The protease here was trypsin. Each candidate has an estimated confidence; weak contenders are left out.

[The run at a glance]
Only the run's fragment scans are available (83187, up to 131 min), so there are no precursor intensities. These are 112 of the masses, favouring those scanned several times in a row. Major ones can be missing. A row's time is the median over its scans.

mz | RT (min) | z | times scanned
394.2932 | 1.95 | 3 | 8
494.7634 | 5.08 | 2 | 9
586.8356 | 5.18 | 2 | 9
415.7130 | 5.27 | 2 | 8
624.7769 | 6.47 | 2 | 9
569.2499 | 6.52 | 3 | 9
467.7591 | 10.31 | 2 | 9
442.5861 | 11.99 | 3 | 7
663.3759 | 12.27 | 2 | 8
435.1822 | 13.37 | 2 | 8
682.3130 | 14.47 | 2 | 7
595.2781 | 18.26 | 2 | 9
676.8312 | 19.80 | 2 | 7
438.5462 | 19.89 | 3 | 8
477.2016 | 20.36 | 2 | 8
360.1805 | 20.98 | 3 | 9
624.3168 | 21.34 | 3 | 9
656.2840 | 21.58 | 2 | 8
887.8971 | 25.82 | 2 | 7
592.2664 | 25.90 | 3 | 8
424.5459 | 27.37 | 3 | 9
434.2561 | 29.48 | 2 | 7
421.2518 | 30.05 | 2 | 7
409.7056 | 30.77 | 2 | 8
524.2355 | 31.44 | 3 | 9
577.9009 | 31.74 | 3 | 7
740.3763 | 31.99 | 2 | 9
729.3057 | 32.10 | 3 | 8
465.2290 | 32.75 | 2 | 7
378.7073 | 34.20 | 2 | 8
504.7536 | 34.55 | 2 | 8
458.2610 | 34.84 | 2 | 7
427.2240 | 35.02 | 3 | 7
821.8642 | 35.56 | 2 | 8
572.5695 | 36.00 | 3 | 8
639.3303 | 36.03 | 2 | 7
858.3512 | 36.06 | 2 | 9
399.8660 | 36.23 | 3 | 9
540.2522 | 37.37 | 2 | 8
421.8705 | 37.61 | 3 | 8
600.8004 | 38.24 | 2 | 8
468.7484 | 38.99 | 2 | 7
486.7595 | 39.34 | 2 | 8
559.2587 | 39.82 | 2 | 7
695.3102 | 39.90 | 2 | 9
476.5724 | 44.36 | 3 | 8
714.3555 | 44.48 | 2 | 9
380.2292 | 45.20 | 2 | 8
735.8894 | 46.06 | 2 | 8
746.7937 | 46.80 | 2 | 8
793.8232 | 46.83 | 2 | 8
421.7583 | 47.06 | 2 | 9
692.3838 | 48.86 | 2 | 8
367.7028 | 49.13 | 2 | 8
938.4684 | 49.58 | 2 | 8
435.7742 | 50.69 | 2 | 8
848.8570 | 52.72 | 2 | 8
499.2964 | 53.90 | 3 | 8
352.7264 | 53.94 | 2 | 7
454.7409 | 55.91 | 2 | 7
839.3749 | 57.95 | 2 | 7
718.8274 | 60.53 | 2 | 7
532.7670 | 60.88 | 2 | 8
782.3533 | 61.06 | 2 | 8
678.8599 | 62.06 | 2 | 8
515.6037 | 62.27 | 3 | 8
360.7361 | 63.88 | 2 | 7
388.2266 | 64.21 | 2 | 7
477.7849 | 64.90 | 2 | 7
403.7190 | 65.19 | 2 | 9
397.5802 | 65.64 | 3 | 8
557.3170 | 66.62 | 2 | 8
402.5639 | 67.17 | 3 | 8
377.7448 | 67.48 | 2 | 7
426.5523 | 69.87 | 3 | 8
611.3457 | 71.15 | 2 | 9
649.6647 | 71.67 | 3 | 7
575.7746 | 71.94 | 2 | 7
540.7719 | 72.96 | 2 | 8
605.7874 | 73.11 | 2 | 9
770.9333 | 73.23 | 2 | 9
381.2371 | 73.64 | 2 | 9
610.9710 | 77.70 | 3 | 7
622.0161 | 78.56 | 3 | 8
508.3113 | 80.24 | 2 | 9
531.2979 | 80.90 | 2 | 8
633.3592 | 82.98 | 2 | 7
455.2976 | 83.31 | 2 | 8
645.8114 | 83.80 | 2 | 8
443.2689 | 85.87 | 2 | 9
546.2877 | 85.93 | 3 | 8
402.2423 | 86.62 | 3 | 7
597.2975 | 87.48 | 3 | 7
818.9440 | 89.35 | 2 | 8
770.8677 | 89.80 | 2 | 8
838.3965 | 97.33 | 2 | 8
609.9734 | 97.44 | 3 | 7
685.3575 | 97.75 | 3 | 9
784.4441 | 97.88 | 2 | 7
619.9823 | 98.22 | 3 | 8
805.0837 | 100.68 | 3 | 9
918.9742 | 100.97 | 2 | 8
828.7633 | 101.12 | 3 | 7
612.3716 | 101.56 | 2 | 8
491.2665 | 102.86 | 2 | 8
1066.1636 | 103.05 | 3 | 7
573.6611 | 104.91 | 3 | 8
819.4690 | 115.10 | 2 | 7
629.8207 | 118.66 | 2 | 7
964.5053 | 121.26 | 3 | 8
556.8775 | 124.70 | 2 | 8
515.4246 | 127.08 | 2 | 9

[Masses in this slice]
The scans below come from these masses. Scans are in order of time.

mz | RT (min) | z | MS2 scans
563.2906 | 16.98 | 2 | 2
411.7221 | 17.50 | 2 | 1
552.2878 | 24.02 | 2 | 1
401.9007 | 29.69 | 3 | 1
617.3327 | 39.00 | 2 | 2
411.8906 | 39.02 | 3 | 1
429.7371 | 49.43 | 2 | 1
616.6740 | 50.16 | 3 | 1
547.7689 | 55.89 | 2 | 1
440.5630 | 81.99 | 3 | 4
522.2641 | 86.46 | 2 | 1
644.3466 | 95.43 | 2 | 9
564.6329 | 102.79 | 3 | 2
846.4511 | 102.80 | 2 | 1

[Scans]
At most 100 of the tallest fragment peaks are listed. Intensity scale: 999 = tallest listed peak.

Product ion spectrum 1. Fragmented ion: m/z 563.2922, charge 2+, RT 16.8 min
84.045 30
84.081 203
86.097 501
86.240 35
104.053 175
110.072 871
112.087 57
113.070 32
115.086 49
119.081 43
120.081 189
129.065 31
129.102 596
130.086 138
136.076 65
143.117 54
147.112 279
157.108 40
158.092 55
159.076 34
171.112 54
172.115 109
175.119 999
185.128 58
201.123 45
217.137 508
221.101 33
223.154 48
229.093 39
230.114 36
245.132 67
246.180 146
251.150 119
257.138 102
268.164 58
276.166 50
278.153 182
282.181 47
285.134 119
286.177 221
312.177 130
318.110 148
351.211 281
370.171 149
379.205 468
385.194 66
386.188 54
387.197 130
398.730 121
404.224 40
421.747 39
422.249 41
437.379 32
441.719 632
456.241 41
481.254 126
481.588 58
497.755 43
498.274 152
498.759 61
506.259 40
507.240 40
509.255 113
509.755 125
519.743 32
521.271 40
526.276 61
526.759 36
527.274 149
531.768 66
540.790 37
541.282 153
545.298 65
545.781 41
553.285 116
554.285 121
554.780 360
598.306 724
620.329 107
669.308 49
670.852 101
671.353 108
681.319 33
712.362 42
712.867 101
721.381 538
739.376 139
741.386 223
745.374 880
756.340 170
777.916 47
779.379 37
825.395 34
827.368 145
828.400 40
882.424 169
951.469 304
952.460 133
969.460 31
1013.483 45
Identified fragments: immonium Q-NH3 84.05, immonium L/I 86.10, immonium H 110.07, immonium R-NH3 112.09, immonium F 120.08, b2 129.07, internal-GL-CO 143.12, y1-H2O 157.11, y1-NH3 158.09, internal-GL 171.11, y1 175.12, internal-LH-CO 223.15, internal-QT 230.11, internal-LH 251.15, internal-HF-CO 257.14, y2 276.17, internal-HF 285.13, a4 351.21, b4 379.21, y3-NH3 387.20, y3 404.22, y7(2+) 441.72, b5 526.28, b5 isotope 527.27, y4 541.28, precursor-H2O(2+) 553.29, y5 598.31, y6 745.37, y7 882.42
Top candidate: AGLHFGHQTR via the M+2 peak, probability 99%

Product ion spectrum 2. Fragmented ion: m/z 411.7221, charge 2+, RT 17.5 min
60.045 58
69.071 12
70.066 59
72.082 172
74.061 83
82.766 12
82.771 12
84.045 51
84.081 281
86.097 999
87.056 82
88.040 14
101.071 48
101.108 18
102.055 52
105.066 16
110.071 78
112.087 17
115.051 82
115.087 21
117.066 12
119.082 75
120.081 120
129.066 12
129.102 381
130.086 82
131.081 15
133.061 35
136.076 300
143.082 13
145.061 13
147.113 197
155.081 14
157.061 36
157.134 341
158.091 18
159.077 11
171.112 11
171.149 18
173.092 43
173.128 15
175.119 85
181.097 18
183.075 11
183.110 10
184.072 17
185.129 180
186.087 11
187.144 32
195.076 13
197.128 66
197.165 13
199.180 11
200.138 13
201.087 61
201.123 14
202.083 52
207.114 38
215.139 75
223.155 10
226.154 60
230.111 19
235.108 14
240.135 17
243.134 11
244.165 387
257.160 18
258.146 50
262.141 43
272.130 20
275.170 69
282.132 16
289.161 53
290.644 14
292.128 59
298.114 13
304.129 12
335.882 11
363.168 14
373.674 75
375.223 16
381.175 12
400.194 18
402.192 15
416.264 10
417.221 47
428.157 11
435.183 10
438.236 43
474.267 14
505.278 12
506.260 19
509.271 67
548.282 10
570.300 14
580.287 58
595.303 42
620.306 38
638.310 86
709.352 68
Identified fragments: immonium E-H2O 84.05, immonium K-NH3 84.08, immonium L/I 86.10, immonium Q 101.07, immonium K 101.11, immonium E 102.06, y1-H2O 129.10, y1-NH3 130.09, immonium Y 136.08, y1 147.11, a2 157.13, internal-AE-CO 173.09, internal-AE-H2O 183.08, b2 185.13, internal-AE 201.09, internal-AY-CO 207.11, internal-AY 235.11, y2-H2O 257.16, y2-NH3 258.15, y2 275.17, internal-YQ 292.13, internal-AYQ 363.17, y3 438.24, y4 509.27, y5-H2O 620.31, y5 638.31, y6 709.35
Top candidate: LAEAYQK, probability 99%

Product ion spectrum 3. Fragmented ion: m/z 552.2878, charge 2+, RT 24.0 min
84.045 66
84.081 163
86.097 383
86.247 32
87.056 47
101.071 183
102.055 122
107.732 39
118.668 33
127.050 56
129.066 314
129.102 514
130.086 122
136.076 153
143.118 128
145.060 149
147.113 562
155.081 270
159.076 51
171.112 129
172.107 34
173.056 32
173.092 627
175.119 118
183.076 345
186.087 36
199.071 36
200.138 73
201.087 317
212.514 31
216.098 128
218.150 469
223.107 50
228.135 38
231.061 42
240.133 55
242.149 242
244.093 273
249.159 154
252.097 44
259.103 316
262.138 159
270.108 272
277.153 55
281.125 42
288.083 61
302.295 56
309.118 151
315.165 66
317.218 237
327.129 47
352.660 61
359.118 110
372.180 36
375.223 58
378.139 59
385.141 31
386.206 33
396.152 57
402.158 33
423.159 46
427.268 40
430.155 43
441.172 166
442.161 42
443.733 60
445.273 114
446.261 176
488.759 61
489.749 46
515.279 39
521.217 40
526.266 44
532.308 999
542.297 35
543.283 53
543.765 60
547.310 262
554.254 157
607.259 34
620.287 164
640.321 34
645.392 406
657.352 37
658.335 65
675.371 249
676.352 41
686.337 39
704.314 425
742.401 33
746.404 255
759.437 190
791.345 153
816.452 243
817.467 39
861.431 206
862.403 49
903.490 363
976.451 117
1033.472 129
Identified fragments: immonium E-H2O 84.05, immonium K-NH3 84.08, immonium L/I 86.10, immonium N 87.06, immonium Q 101.07, a1 102.06, internal-SG-H2O 127.05, y1-H2O 129.10, y1-NH3 130.09, internal-VA-CO 143.12, internal-SG 145.06, y1 147.11, internal-AS 159.08, internal-VA 171.11, a2 173.09, b2-H2O 183.08, y2-H2O 200.14, b2 201.09, internal-SQ 216.10, y2 218.15, internal-NI 228.14, internal-SGN 259.10, b3-H2O 270.11, internal-NIS 315.17, y3 317.22, b4-H2O 327.13, internal-SQVA 386.21, y4-H2O 427.27, b5-H2O 441.17, b5-NH3 442.16, y9-NH3(2+) 443.73, y4 445.27, y5-NH3 515.28, y5 532.31, precursor-H2O(2+) 543.28, b6-H2O 554.25, y6 645.39, y7-NH3 742.40, y7 759.44, y8 816.45, y9 903.49
Top candidate: EASGNISQVAK, probability 99%

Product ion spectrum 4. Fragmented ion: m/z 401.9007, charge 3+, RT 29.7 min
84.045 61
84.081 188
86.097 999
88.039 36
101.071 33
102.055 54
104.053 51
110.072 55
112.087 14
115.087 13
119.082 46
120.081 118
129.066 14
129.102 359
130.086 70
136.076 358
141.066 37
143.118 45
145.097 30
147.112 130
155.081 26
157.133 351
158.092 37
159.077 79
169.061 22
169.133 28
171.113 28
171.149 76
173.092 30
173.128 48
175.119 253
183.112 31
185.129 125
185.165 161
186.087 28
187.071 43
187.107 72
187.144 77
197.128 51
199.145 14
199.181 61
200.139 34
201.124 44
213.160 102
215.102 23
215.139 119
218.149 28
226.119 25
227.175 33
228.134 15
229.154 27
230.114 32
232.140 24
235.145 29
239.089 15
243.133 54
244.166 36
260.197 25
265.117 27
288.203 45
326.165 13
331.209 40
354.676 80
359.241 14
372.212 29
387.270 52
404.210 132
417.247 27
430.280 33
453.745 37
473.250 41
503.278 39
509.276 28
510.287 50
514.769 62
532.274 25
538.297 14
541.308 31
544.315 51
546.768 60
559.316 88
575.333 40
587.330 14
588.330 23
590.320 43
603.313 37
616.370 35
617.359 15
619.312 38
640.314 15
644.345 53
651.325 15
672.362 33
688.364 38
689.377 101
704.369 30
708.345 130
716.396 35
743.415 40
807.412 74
Identified fragments: immonium K-NH3 84.08, immonium L/I 86.10, immonium M 104.05, immonium R-NH3 112.09, a2 157.13, y1-NH3 158.09, y1 175.12, b2 185.13, y6(2+) 326.17, y7(2+) 354.68, y8-CH4SO(2+) 372.21, y8(2+) 404.21, y9(2+) 453.75, y10(2+) 510.29, y6-CH4SO 587.33, y7-CH4SO 644.35, y6 651.33, y7 708.35, y8-CH4SO 743.42, y8 807.41
Top candidate: AIIVVGGGSM[Oxidation]KR, probability 99%

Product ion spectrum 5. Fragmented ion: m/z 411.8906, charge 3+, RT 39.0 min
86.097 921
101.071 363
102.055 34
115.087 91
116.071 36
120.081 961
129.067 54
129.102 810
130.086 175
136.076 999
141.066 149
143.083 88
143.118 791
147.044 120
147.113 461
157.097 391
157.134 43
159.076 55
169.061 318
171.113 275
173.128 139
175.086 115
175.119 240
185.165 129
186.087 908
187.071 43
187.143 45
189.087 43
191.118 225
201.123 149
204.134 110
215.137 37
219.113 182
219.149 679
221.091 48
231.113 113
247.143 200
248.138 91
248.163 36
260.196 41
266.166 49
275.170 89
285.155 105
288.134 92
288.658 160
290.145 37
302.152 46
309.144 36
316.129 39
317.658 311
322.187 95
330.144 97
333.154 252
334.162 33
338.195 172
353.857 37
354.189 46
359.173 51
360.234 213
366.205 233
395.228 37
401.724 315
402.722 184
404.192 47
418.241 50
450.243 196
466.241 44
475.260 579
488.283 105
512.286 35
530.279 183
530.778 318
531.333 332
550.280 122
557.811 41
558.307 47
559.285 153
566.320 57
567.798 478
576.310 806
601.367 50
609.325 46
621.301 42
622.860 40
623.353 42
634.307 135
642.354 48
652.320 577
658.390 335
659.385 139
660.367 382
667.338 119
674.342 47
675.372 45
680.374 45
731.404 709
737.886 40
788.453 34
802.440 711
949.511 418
Identified fragments: immonium L/I 86.10, immonium Q 101.07, immonium E 102.06, internal-AA-CO 115.09, immonium F 120.08, a2 129.10, y1-NH3 130.09, internal-AA 143.08, y1 147.11, b2 157.10, internal-GQ 186.09, internal-FA-CO 191.12, internal-FA 219.11, y4(2+) 266.17, b3 285.16, internal-GQF 333.15, y6(2+) 366.21, y7(2+) 401.72, internal-GQFA 404.19, y3 418.24, y8(2+) 475.26, y9-H2O(2+) 530.28, y9-NH3(2+) 530.78, y10-NH3(2+) 559.29, y10(2+) 567.80, y5-H2O 642.35, y5 660.37, y6 731.40, y7 802.44, y8 949.51
Top candidate: VGQFAAEIRDK, probability 99%

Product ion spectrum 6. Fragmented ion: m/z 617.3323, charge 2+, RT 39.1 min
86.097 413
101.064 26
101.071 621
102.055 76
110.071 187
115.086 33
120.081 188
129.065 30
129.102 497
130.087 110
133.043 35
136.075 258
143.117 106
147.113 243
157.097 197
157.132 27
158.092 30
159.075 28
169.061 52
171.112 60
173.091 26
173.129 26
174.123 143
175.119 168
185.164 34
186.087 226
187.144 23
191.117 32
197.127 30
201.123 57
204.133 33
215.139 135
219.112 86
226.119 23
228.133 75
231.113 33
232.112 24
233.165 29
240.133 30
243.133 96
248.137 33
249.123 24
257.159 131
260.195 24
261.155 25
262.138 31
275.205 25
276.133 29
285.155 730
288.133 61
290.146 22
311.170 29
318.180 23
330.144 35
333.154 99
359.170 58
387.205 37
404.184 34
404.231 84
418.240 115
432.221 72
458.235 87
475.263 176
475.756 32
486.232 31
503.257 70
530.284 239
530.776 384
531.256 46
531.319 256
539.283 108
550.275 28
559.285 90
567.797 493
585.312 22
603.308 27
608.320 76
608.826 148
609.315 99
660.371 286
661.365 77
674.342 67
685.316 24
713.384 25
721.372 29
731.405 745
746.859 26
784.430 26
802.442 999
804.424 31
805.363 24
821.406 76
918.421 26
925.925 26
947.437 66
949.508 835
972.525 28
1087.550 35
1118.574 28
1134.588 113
Same neutral mass as scan 5, in a different charge state and at about the same time. The peaks in common include scan 5's y1, y3, y5, y6, y7, y8, y8(2+) and y10(2+).
Identified fragments: immonium L/I 86.10, immonium Q 101.07, immonium E 102.06, immonium F 120.08, a2 129.10, y1-NH3 130.09, y1 147.11, b2 157.10, internal-GQ-CO 158.09, internal-GQ 186.09, internal-FA-CO 191.12, internal-EI-CO 215.14, internal-FA 219.11, internal-EI 243.13, internal-QF-CO 248.14, a3 257.16, y2 262.14, internal-QF 276.13, b3 285.16, internal-GQF 333.15, a4 404.23, y3 418.24, b4 432.22, y8(2+) 475.26, b5-NH3 486.23, b5 503.26, y9-H2O(2+) 530.28, y9-NH3(2+) 530.78, y4 531.32, y9(2+) 539.28, y10-NH3(2+) 559.29, y10(2+) 567.80, precursor-H2O(2+) 608.32, precursor-NH3(2+) 608.83, y5 660.37, y6-H2O 713.38, y6 731.41, y7-H2O 784.43, y7 802.44, y8 949.51, b9 972.53, b10 1087.55, y10 1134.59
Top candidate: VGQFAAEIRDK, probability 99%

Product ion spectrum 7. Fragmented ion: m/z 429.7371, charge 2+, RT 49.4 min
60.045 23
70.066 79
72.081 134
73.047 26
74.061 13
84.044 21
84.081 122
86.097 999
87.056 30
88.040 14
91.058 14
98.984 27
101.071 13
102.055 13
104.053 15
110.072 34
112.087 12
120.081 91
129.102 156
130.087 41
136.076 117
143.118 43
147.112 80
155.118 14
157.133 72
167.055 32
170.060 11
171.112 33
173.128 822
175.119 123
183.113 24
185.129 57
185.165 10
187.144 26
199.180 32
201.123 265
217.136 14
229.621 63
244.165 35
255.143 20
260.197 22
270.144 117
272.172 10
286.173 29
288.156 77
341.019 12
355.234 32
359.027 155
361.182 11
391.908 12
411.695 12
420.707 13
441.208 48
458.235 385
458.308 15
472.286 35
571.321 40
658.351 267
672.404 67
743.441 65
Identified fragments: a1 60.05, immonium P 70.07, immonium E-H2O 84.04, immonium L/I 86.10, immonium E 102.06, immonium R-NH3 112.09, a2 173.13, y1 175.12, b2-H2O 183.11, b2 201.12, y4(2+) 229.62, b3-H2O 270.14, b3 288.16, y3 361.18, y4-NH3 441.21, y4 458.24, y5 571.32, y6 658.35
Top candidate: SLSLPGER, probability 75%

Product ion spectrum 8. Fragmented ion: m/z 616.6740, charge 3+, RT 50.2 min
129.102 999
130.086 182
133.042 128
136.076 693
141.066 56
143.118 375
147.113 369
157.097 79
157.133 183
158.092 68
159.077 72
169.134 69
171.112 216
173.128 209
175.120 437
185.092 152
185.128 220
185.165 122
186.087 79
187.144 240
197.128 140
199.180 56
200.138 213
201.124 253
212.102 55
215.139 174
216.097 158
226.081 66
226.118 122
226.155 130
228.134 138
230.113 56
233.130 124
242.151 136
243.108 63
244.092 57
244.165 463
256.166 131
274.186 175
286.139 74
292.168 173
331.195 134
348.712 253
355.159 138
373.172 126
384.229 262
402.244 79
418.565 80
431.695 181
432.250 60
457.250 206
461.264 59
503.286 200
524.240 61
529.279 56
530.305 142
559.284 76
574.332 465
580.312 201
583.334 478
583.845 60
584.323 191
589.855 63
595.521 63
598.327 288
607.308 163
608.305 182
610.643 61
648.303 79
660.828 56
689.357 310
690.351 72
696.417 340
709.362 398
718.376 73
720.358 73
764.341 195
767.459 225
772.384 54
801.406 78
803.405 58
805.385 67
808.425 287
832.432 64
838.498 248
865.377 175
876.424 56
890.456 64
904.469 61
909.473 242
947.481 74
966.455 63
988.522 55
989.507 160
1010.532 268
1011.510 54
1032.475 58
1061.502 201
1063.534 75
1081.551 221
Identified fragments: y1-H2O 129.10, y1-NH3 130.09, immonium Y 136.08, y1 147.11, internal-IAA 256.17, b5(2+) 292.17, b6(2+) 348.71, b7(2+) 384.23, b9-H2O(2+) 461.26, y4 580.31, b5 583.33, b6 696.42, y5 709.36, b7 767.46, y6 808.43, b8 838.50, y7 909.47, y8 1010.53, y9-H2O 1063.53, y9 1081.55
Top candidate: RVNVNIAATTVENYRK, probability 99%

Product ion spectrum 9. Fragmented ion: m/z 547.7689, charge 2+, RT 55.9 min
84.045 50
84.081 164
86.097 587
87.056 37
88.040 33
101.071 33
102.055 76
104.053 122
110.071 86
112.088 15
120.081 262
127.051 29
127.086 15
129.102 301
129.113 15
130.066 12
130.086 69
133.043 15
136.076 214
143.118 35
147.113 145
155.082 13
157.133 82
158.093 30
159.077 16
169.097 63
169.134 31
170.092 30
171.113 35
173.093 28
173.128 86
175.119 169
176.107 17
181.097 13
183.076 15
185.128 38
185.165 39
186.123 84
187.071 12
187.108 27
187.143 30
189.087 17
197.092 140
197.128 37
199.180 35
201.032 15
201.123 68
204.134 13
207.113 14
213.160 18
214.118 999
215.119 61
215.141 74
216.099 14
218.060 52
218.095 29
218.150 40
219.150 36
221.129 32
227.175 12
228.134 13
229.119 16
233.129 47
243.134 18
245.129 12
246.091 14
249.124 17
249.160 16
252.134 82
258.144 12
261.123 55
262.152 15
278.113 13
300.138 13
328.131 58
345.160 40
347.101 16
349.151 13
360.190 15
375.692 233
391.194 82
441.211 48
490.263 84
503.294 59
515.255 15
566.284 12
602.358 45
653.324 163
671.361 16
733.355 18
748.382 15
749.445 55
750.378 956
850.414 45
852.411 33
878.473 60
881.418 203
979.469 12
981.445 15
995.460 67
Identified fragments: immonium E-H2O 84.05, immonium N 87.06, immonium E 102.06, immonium M 104.05, immonium R-NH3 112.09, immonium R 129.11, immonium Y 136.08, y1-NH3 158.09, internal-VS-H2O 169.10, y1 175.12, a2 186.12, internal-VS 187.11, b2-NH3 197.09, b2 214.12, internal-NM-CO 218.10, internal-PY-CO 233.13, internal-NM 246.09, internal-PY 261.12, b3-NH3 328.13, b3 345.16, internal-PYV 360.19, y6(2+) 375.69, y3 391.19, y7(2+) 441.21, y4 490.26, y5 653.32, y6-NH3 733.36, y6 750.38, y7 881.42, y8 995.46
Top candidate: VNMPYVSER, probability 99%
Likely co-fragmented peptide: GC[Carbamidomethyl]EFVLQSR (2+), giving b2 218.06, y2 262.15, b3 347.10, y4 503.29, y5 602.36, y7 878.47

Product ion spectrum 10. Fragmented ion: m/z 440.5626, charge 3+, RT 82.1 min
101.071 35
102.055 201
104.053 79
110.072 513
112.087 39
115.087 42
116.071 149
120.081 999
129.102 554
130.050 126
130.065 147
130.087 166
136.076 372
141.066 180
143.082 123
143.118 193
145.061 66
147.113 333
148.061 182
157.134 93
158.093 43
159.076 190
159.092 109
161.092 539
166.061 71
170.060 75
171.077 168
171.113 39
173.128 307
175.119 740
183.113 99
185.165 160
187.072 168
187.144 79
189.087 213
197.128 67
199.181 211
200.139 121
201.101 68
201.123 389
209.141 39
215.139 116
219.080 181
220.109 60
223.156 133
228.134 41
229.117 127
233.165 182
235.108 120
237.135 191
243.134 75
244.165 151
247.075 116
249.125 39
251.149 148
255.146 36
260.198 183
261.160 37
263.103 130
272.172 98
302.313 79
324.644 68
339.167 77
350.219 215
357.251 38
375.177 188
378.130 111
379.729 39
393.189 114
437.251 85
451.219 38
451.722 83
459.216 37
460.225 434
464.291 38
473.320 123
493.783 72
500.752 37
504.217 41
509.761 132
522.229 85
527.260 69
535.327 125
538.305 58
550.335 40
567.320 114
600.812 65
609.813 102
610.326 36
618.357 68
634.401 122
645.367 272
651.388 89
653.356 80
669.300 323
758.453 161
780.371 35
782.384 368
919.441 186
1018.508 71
Identified fragments: immonium E 102.06, immonium H 110.07, immonium R-NH3 112.09, immonium F 120.08, y1-NH3 158.09, immonium W 159.09, a2 161.09, b2-H2O 171.08, y1 175.12, b2 189.09, internal-IVH 350.22, y2-H2O 375.18, y2 393.19, internal-SIVH 437.25, y6-H2O(2+) 451.22, y6(2+) 460.23, y7-H2O(2+) 500.75, y3-H2O 504.22, y7(2+) 509.76, y3 522.23, internal-HLFE 527.26, b5 538.31, y9-H2O(2+) 600.81, y9(2+) 609.81, b6 651.39, y4 669.30, y5 782.38, y6 919.44, y7 1018.51
Top candidate: TSIVHLFEW[Dioxidation]R, probability 90%

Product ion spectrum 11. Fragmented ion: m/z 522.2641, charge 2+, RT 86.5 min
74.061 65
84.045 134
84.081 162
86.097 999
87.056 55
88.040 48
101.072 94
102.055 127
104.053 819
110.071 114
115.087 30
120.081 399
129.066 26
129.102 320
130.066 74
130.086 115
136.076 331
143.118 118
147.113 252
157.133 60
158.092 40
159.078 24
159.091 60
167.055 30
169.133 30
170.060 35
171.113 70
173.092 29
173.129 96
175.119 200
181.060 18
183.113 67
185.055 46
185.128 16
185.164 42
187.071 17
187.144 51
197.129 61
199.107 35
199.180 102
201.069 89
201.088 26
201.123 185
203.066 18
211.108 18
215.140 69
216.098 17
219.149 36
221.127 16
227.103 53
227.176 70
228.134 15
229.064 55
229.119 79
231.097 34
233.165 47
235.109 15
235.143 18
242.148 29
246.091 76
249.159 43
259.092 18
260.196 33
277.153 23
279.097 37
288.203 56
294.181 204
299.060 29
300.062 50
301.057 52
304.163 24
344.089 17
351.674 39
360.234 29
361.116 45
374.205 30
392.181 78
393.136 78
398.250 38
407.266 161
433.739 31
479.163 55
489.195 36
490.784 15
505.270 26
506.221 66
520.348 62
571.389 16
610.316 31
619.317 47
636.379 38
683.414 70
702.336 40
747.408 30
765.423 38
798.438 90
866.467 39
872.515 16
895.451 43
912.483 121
Identified fragments: immonium K-NH3 84.08, immonium L/I 86.10, immonium N 87.06, immonium D 88.04, immonium M 104.05, immonium F 120.08, y1-H2O 129.10, y1-NH3 130.09, immonium Y 136.08, y1 147.11, internal-IL-CO 199.18, internal-IL 227.18, b2-NH3 229.06, b2 246.09, y2-NH3 277.15, internal-DY 279.10, y2 294.18, b3-NH3 344.09, b3 361.12, internal-DYI 392.18, y3 407.27, internal-DYIL 505.27, internal-NDYI 506.22, y4 520.35, y5 683.41, y6 798.44, y7-NH3 895.45, y7 912.48
Top candidate: MNDYILFK, probability 99%

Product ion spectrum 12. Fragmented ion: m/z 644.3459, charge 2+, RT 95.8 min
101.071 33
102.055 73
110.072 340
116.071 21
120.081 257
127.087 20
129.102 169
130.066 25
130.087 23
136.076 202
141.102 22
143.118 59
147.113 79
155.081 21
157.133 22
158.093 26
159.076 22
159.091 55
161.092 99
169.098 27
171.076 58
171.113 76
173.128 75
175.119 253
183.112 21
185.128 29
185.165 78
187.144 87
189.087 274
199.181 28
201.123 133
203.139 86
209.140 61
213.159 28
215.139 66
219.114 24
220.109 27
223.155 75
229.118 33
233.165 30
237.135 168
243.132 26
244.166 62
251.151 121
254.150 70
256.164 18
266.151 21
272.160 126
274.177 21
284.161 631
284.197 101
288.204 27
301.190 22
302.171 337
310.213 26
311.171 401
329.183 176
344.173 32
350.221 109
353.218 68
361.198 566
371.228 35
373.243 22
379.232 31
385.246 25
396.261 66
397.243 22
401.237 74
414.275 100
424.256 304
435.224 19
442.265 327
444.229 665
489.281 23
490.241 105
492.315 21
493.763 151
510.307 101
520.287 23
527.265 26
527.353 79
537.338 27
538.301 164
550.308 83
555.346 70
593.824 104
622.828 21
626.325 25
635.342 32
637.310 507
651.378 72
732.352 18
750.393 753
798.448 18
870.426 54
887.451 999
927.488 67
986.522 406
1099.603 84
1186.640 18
Against scan 10, the neutral mass is about 31.99 Da lighter. Recurring here: scan 10's b2, b5, b6 and y1. Moved by the same mass: that scan's y2 to 361.20, y3 to 490.24, y4 to 637.31, y5 to 750.39, y6 to 887.45.
Identified fragments: immonium E 102.06, immonium H 110.07, immonium F 120.08, y1-NH3 158.09, immonium W 159.09, a2 161.09, b2-H2O 171.08, internal-SI-CO 173.13, y1 175.12, internal-SI-H2O 183.11, internal-IV-CO 185.17, b2 189.09, internal-SI 201.12, internal-VH-CO 209.14, internal-IV 213.16, internal-HL-CO 223.16, internal-VH 237.14, internal-HL 251.15, a3 274.18, b3-H2O 284.16, b3 302.17, y2-NH3 344.17, internal-IVH 350.22, y2 361.20, a4 373.24, b4 401.24, y6-H2O(2+) 435.22, y6(2+) 444.23, y3 490.24, y7(2+) 493.76, b5-H2O 520.29, internal-HLFE 527.27, b5 538.30, y8(2+) 550.31, y9(2+) 593.82, precursor-H2O(2+) 635.34, y4 637.31, b6 651.38, y5 750.39, b7 798.45, y6-NH3 870.43, y6 887.45, b8 927.49, y7 986.52, y8 1099.60, y9 1186.64
Top candidate: TSIVHLFEWR, probability 99%

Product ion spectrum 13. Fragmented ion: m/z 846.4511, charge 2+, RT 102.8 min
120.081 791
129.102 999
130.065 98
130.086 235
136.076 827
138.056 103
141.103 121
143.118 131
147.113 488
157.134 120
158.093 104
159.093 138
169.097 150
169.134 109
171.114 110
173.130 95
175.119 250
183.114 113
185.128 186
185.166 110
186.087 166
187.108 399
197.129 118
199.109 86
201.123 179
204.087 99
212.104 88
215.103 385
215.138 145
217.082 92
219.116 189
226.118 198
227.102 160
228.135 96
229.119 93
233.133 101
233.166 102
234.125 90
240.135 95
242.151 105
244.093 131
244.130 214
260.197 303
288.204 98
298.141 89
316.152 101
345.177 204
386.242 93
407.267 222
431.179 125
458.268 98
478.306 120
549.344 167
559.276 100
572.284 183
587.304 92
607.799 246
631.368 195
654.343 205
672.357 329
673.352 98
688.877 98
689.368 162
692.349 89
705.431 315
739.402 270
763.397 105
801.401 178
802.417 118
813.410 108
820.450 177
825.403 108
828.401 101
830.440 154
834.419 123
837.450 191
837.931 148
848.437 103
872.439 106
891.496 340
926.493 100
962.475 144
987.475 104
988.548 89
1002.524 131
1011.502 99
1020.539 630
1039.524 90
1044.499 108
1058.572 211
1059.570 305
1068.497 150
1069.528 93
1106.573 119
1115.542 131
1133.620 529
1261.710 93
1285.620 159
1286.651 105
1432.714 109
Identified fragments: immonium F 120.08, y1-H2O 129.10, y1-NH3 130.09, internal-VA-CO 143.12, y1 147.11, internal-VA 171.11, internal-VT-CO 173.13, internal-VT-H2O 183.11, a2 187.11, internal-VT 201.12, b2 215.10, internal-TD 217.08, internal-GVA 228.14, internal-VAA 242.15, internal-ADG 244.09, internal-DK 244.13, y2 260.20, b3-H2O 298.14, b3 316.15, internal-TDK 345.18, y3 407.27, b4 431.18, y4 478.31, y5 549.34, b5 559.28, b11(2+) 572.28, b12(2+) 607.80, y12(2+) 631.37, b6-H2O 654.34, b6 672.36, y13(2+) 688.88, y7 705.43, y14(2+) 739.40, b7 801.40, y8 820.45, precursor-H2O(2+) 837.45, precursor-NH3(2+) 837.93, b8 872.44, y9 891.50, b9 987.48, y10-H2O 1002.52, y10 1020.54, b10 1044.50, y11 1133.62, y12 1261.71, b13 1285.62, b14 1432.71
Top candidate: DVTDKLEADGVAAFIK, probability 90%

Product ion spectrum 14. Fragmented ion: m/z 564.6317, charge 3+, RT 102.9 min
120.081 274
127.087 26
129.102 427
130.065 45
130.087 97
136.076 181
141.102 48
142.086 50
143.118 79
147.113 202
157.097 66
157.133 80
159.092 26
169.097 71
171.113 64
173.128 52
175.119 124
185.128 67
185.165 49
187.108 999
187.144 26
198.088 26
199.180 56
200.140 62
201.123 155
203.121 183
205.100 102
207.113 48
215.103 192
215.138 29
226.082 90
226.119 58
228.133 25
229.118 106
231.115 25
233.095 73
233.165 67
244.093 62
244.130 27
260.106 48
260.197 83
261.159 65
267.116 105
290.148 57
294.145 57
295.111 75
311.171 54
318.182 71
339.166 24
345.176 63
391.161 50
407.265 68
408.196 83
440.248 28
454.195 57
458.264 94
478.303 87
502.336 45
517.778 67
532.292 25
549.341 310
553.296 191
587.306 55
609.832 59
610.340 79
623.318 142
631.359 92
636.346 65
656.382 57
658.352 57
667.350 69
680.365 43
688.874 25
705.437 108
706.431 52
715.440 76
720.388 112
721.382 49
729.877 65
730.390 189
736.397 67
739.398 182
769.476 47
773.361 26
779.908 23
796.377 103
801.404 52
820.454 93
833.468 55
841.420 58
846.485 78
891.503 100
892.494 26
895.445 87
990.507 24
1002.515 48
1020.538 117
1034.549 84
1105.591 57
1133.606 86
The same neutral mass as scan 13, in a different charge state and at about the same time. The peaks in common include that scan's y5, y7, y8, y9, y10, y12(2+), y13(2+) and y14(2+).
Identified fragments: immonium F 120.08, y1-H2O 129.10, y1-NH3 130.09, y1 147.11, a2 187.11, b2 215.10, internal-GVA 228.13, internal-ADG 244.09, y2 260.20, internal-AAF 290.15, internal-TDK 345.18, y3 407.27, internal-TDKL 458.26, y4 478.30, y5 549.34, y12(2+) 631.36, y13-NH3(2+) 680.37, y13(2+) 688.87, y7 705.44, y14-H2O(2+) 730.39, y14(2+) 739.40, b7 801.40, y8 820.45, y9 891.50, y10-H2O 1002.52, y10 1020.54
Top candidate: DVTDKLEADGVAAFIK, probability 99%

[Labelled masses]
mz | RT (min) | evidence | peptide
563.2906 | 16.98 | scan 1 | AGLHFGHQTR via the M+2 peak
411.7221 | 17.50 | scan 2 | LAEAYQK
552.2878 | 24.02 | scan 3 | EASGNISQVAK
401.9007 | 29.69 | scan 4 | AIIVVGGGSM[Oxidation]KR
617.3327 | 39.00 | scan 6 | VGQFAAEIRDK
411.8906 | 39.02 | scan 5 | VGQFAAEIRDK
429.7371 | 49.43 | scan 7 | SLSLPGER (uncertain)
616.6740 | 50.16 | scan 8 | RVNVNIAATTVENYRK
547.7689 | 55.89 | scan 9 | VNMPYVSER
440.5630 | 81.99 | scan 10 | TSIVHLFEW[Dioxidation]R
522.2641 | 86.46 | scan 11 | MNDYILFK
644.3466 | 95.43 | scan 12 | TSIVHLFEWR
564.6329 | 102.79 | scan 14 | DVTDKLEADGVAAFIK
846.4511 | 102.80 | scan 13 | DVTDKLEADGVAAFIK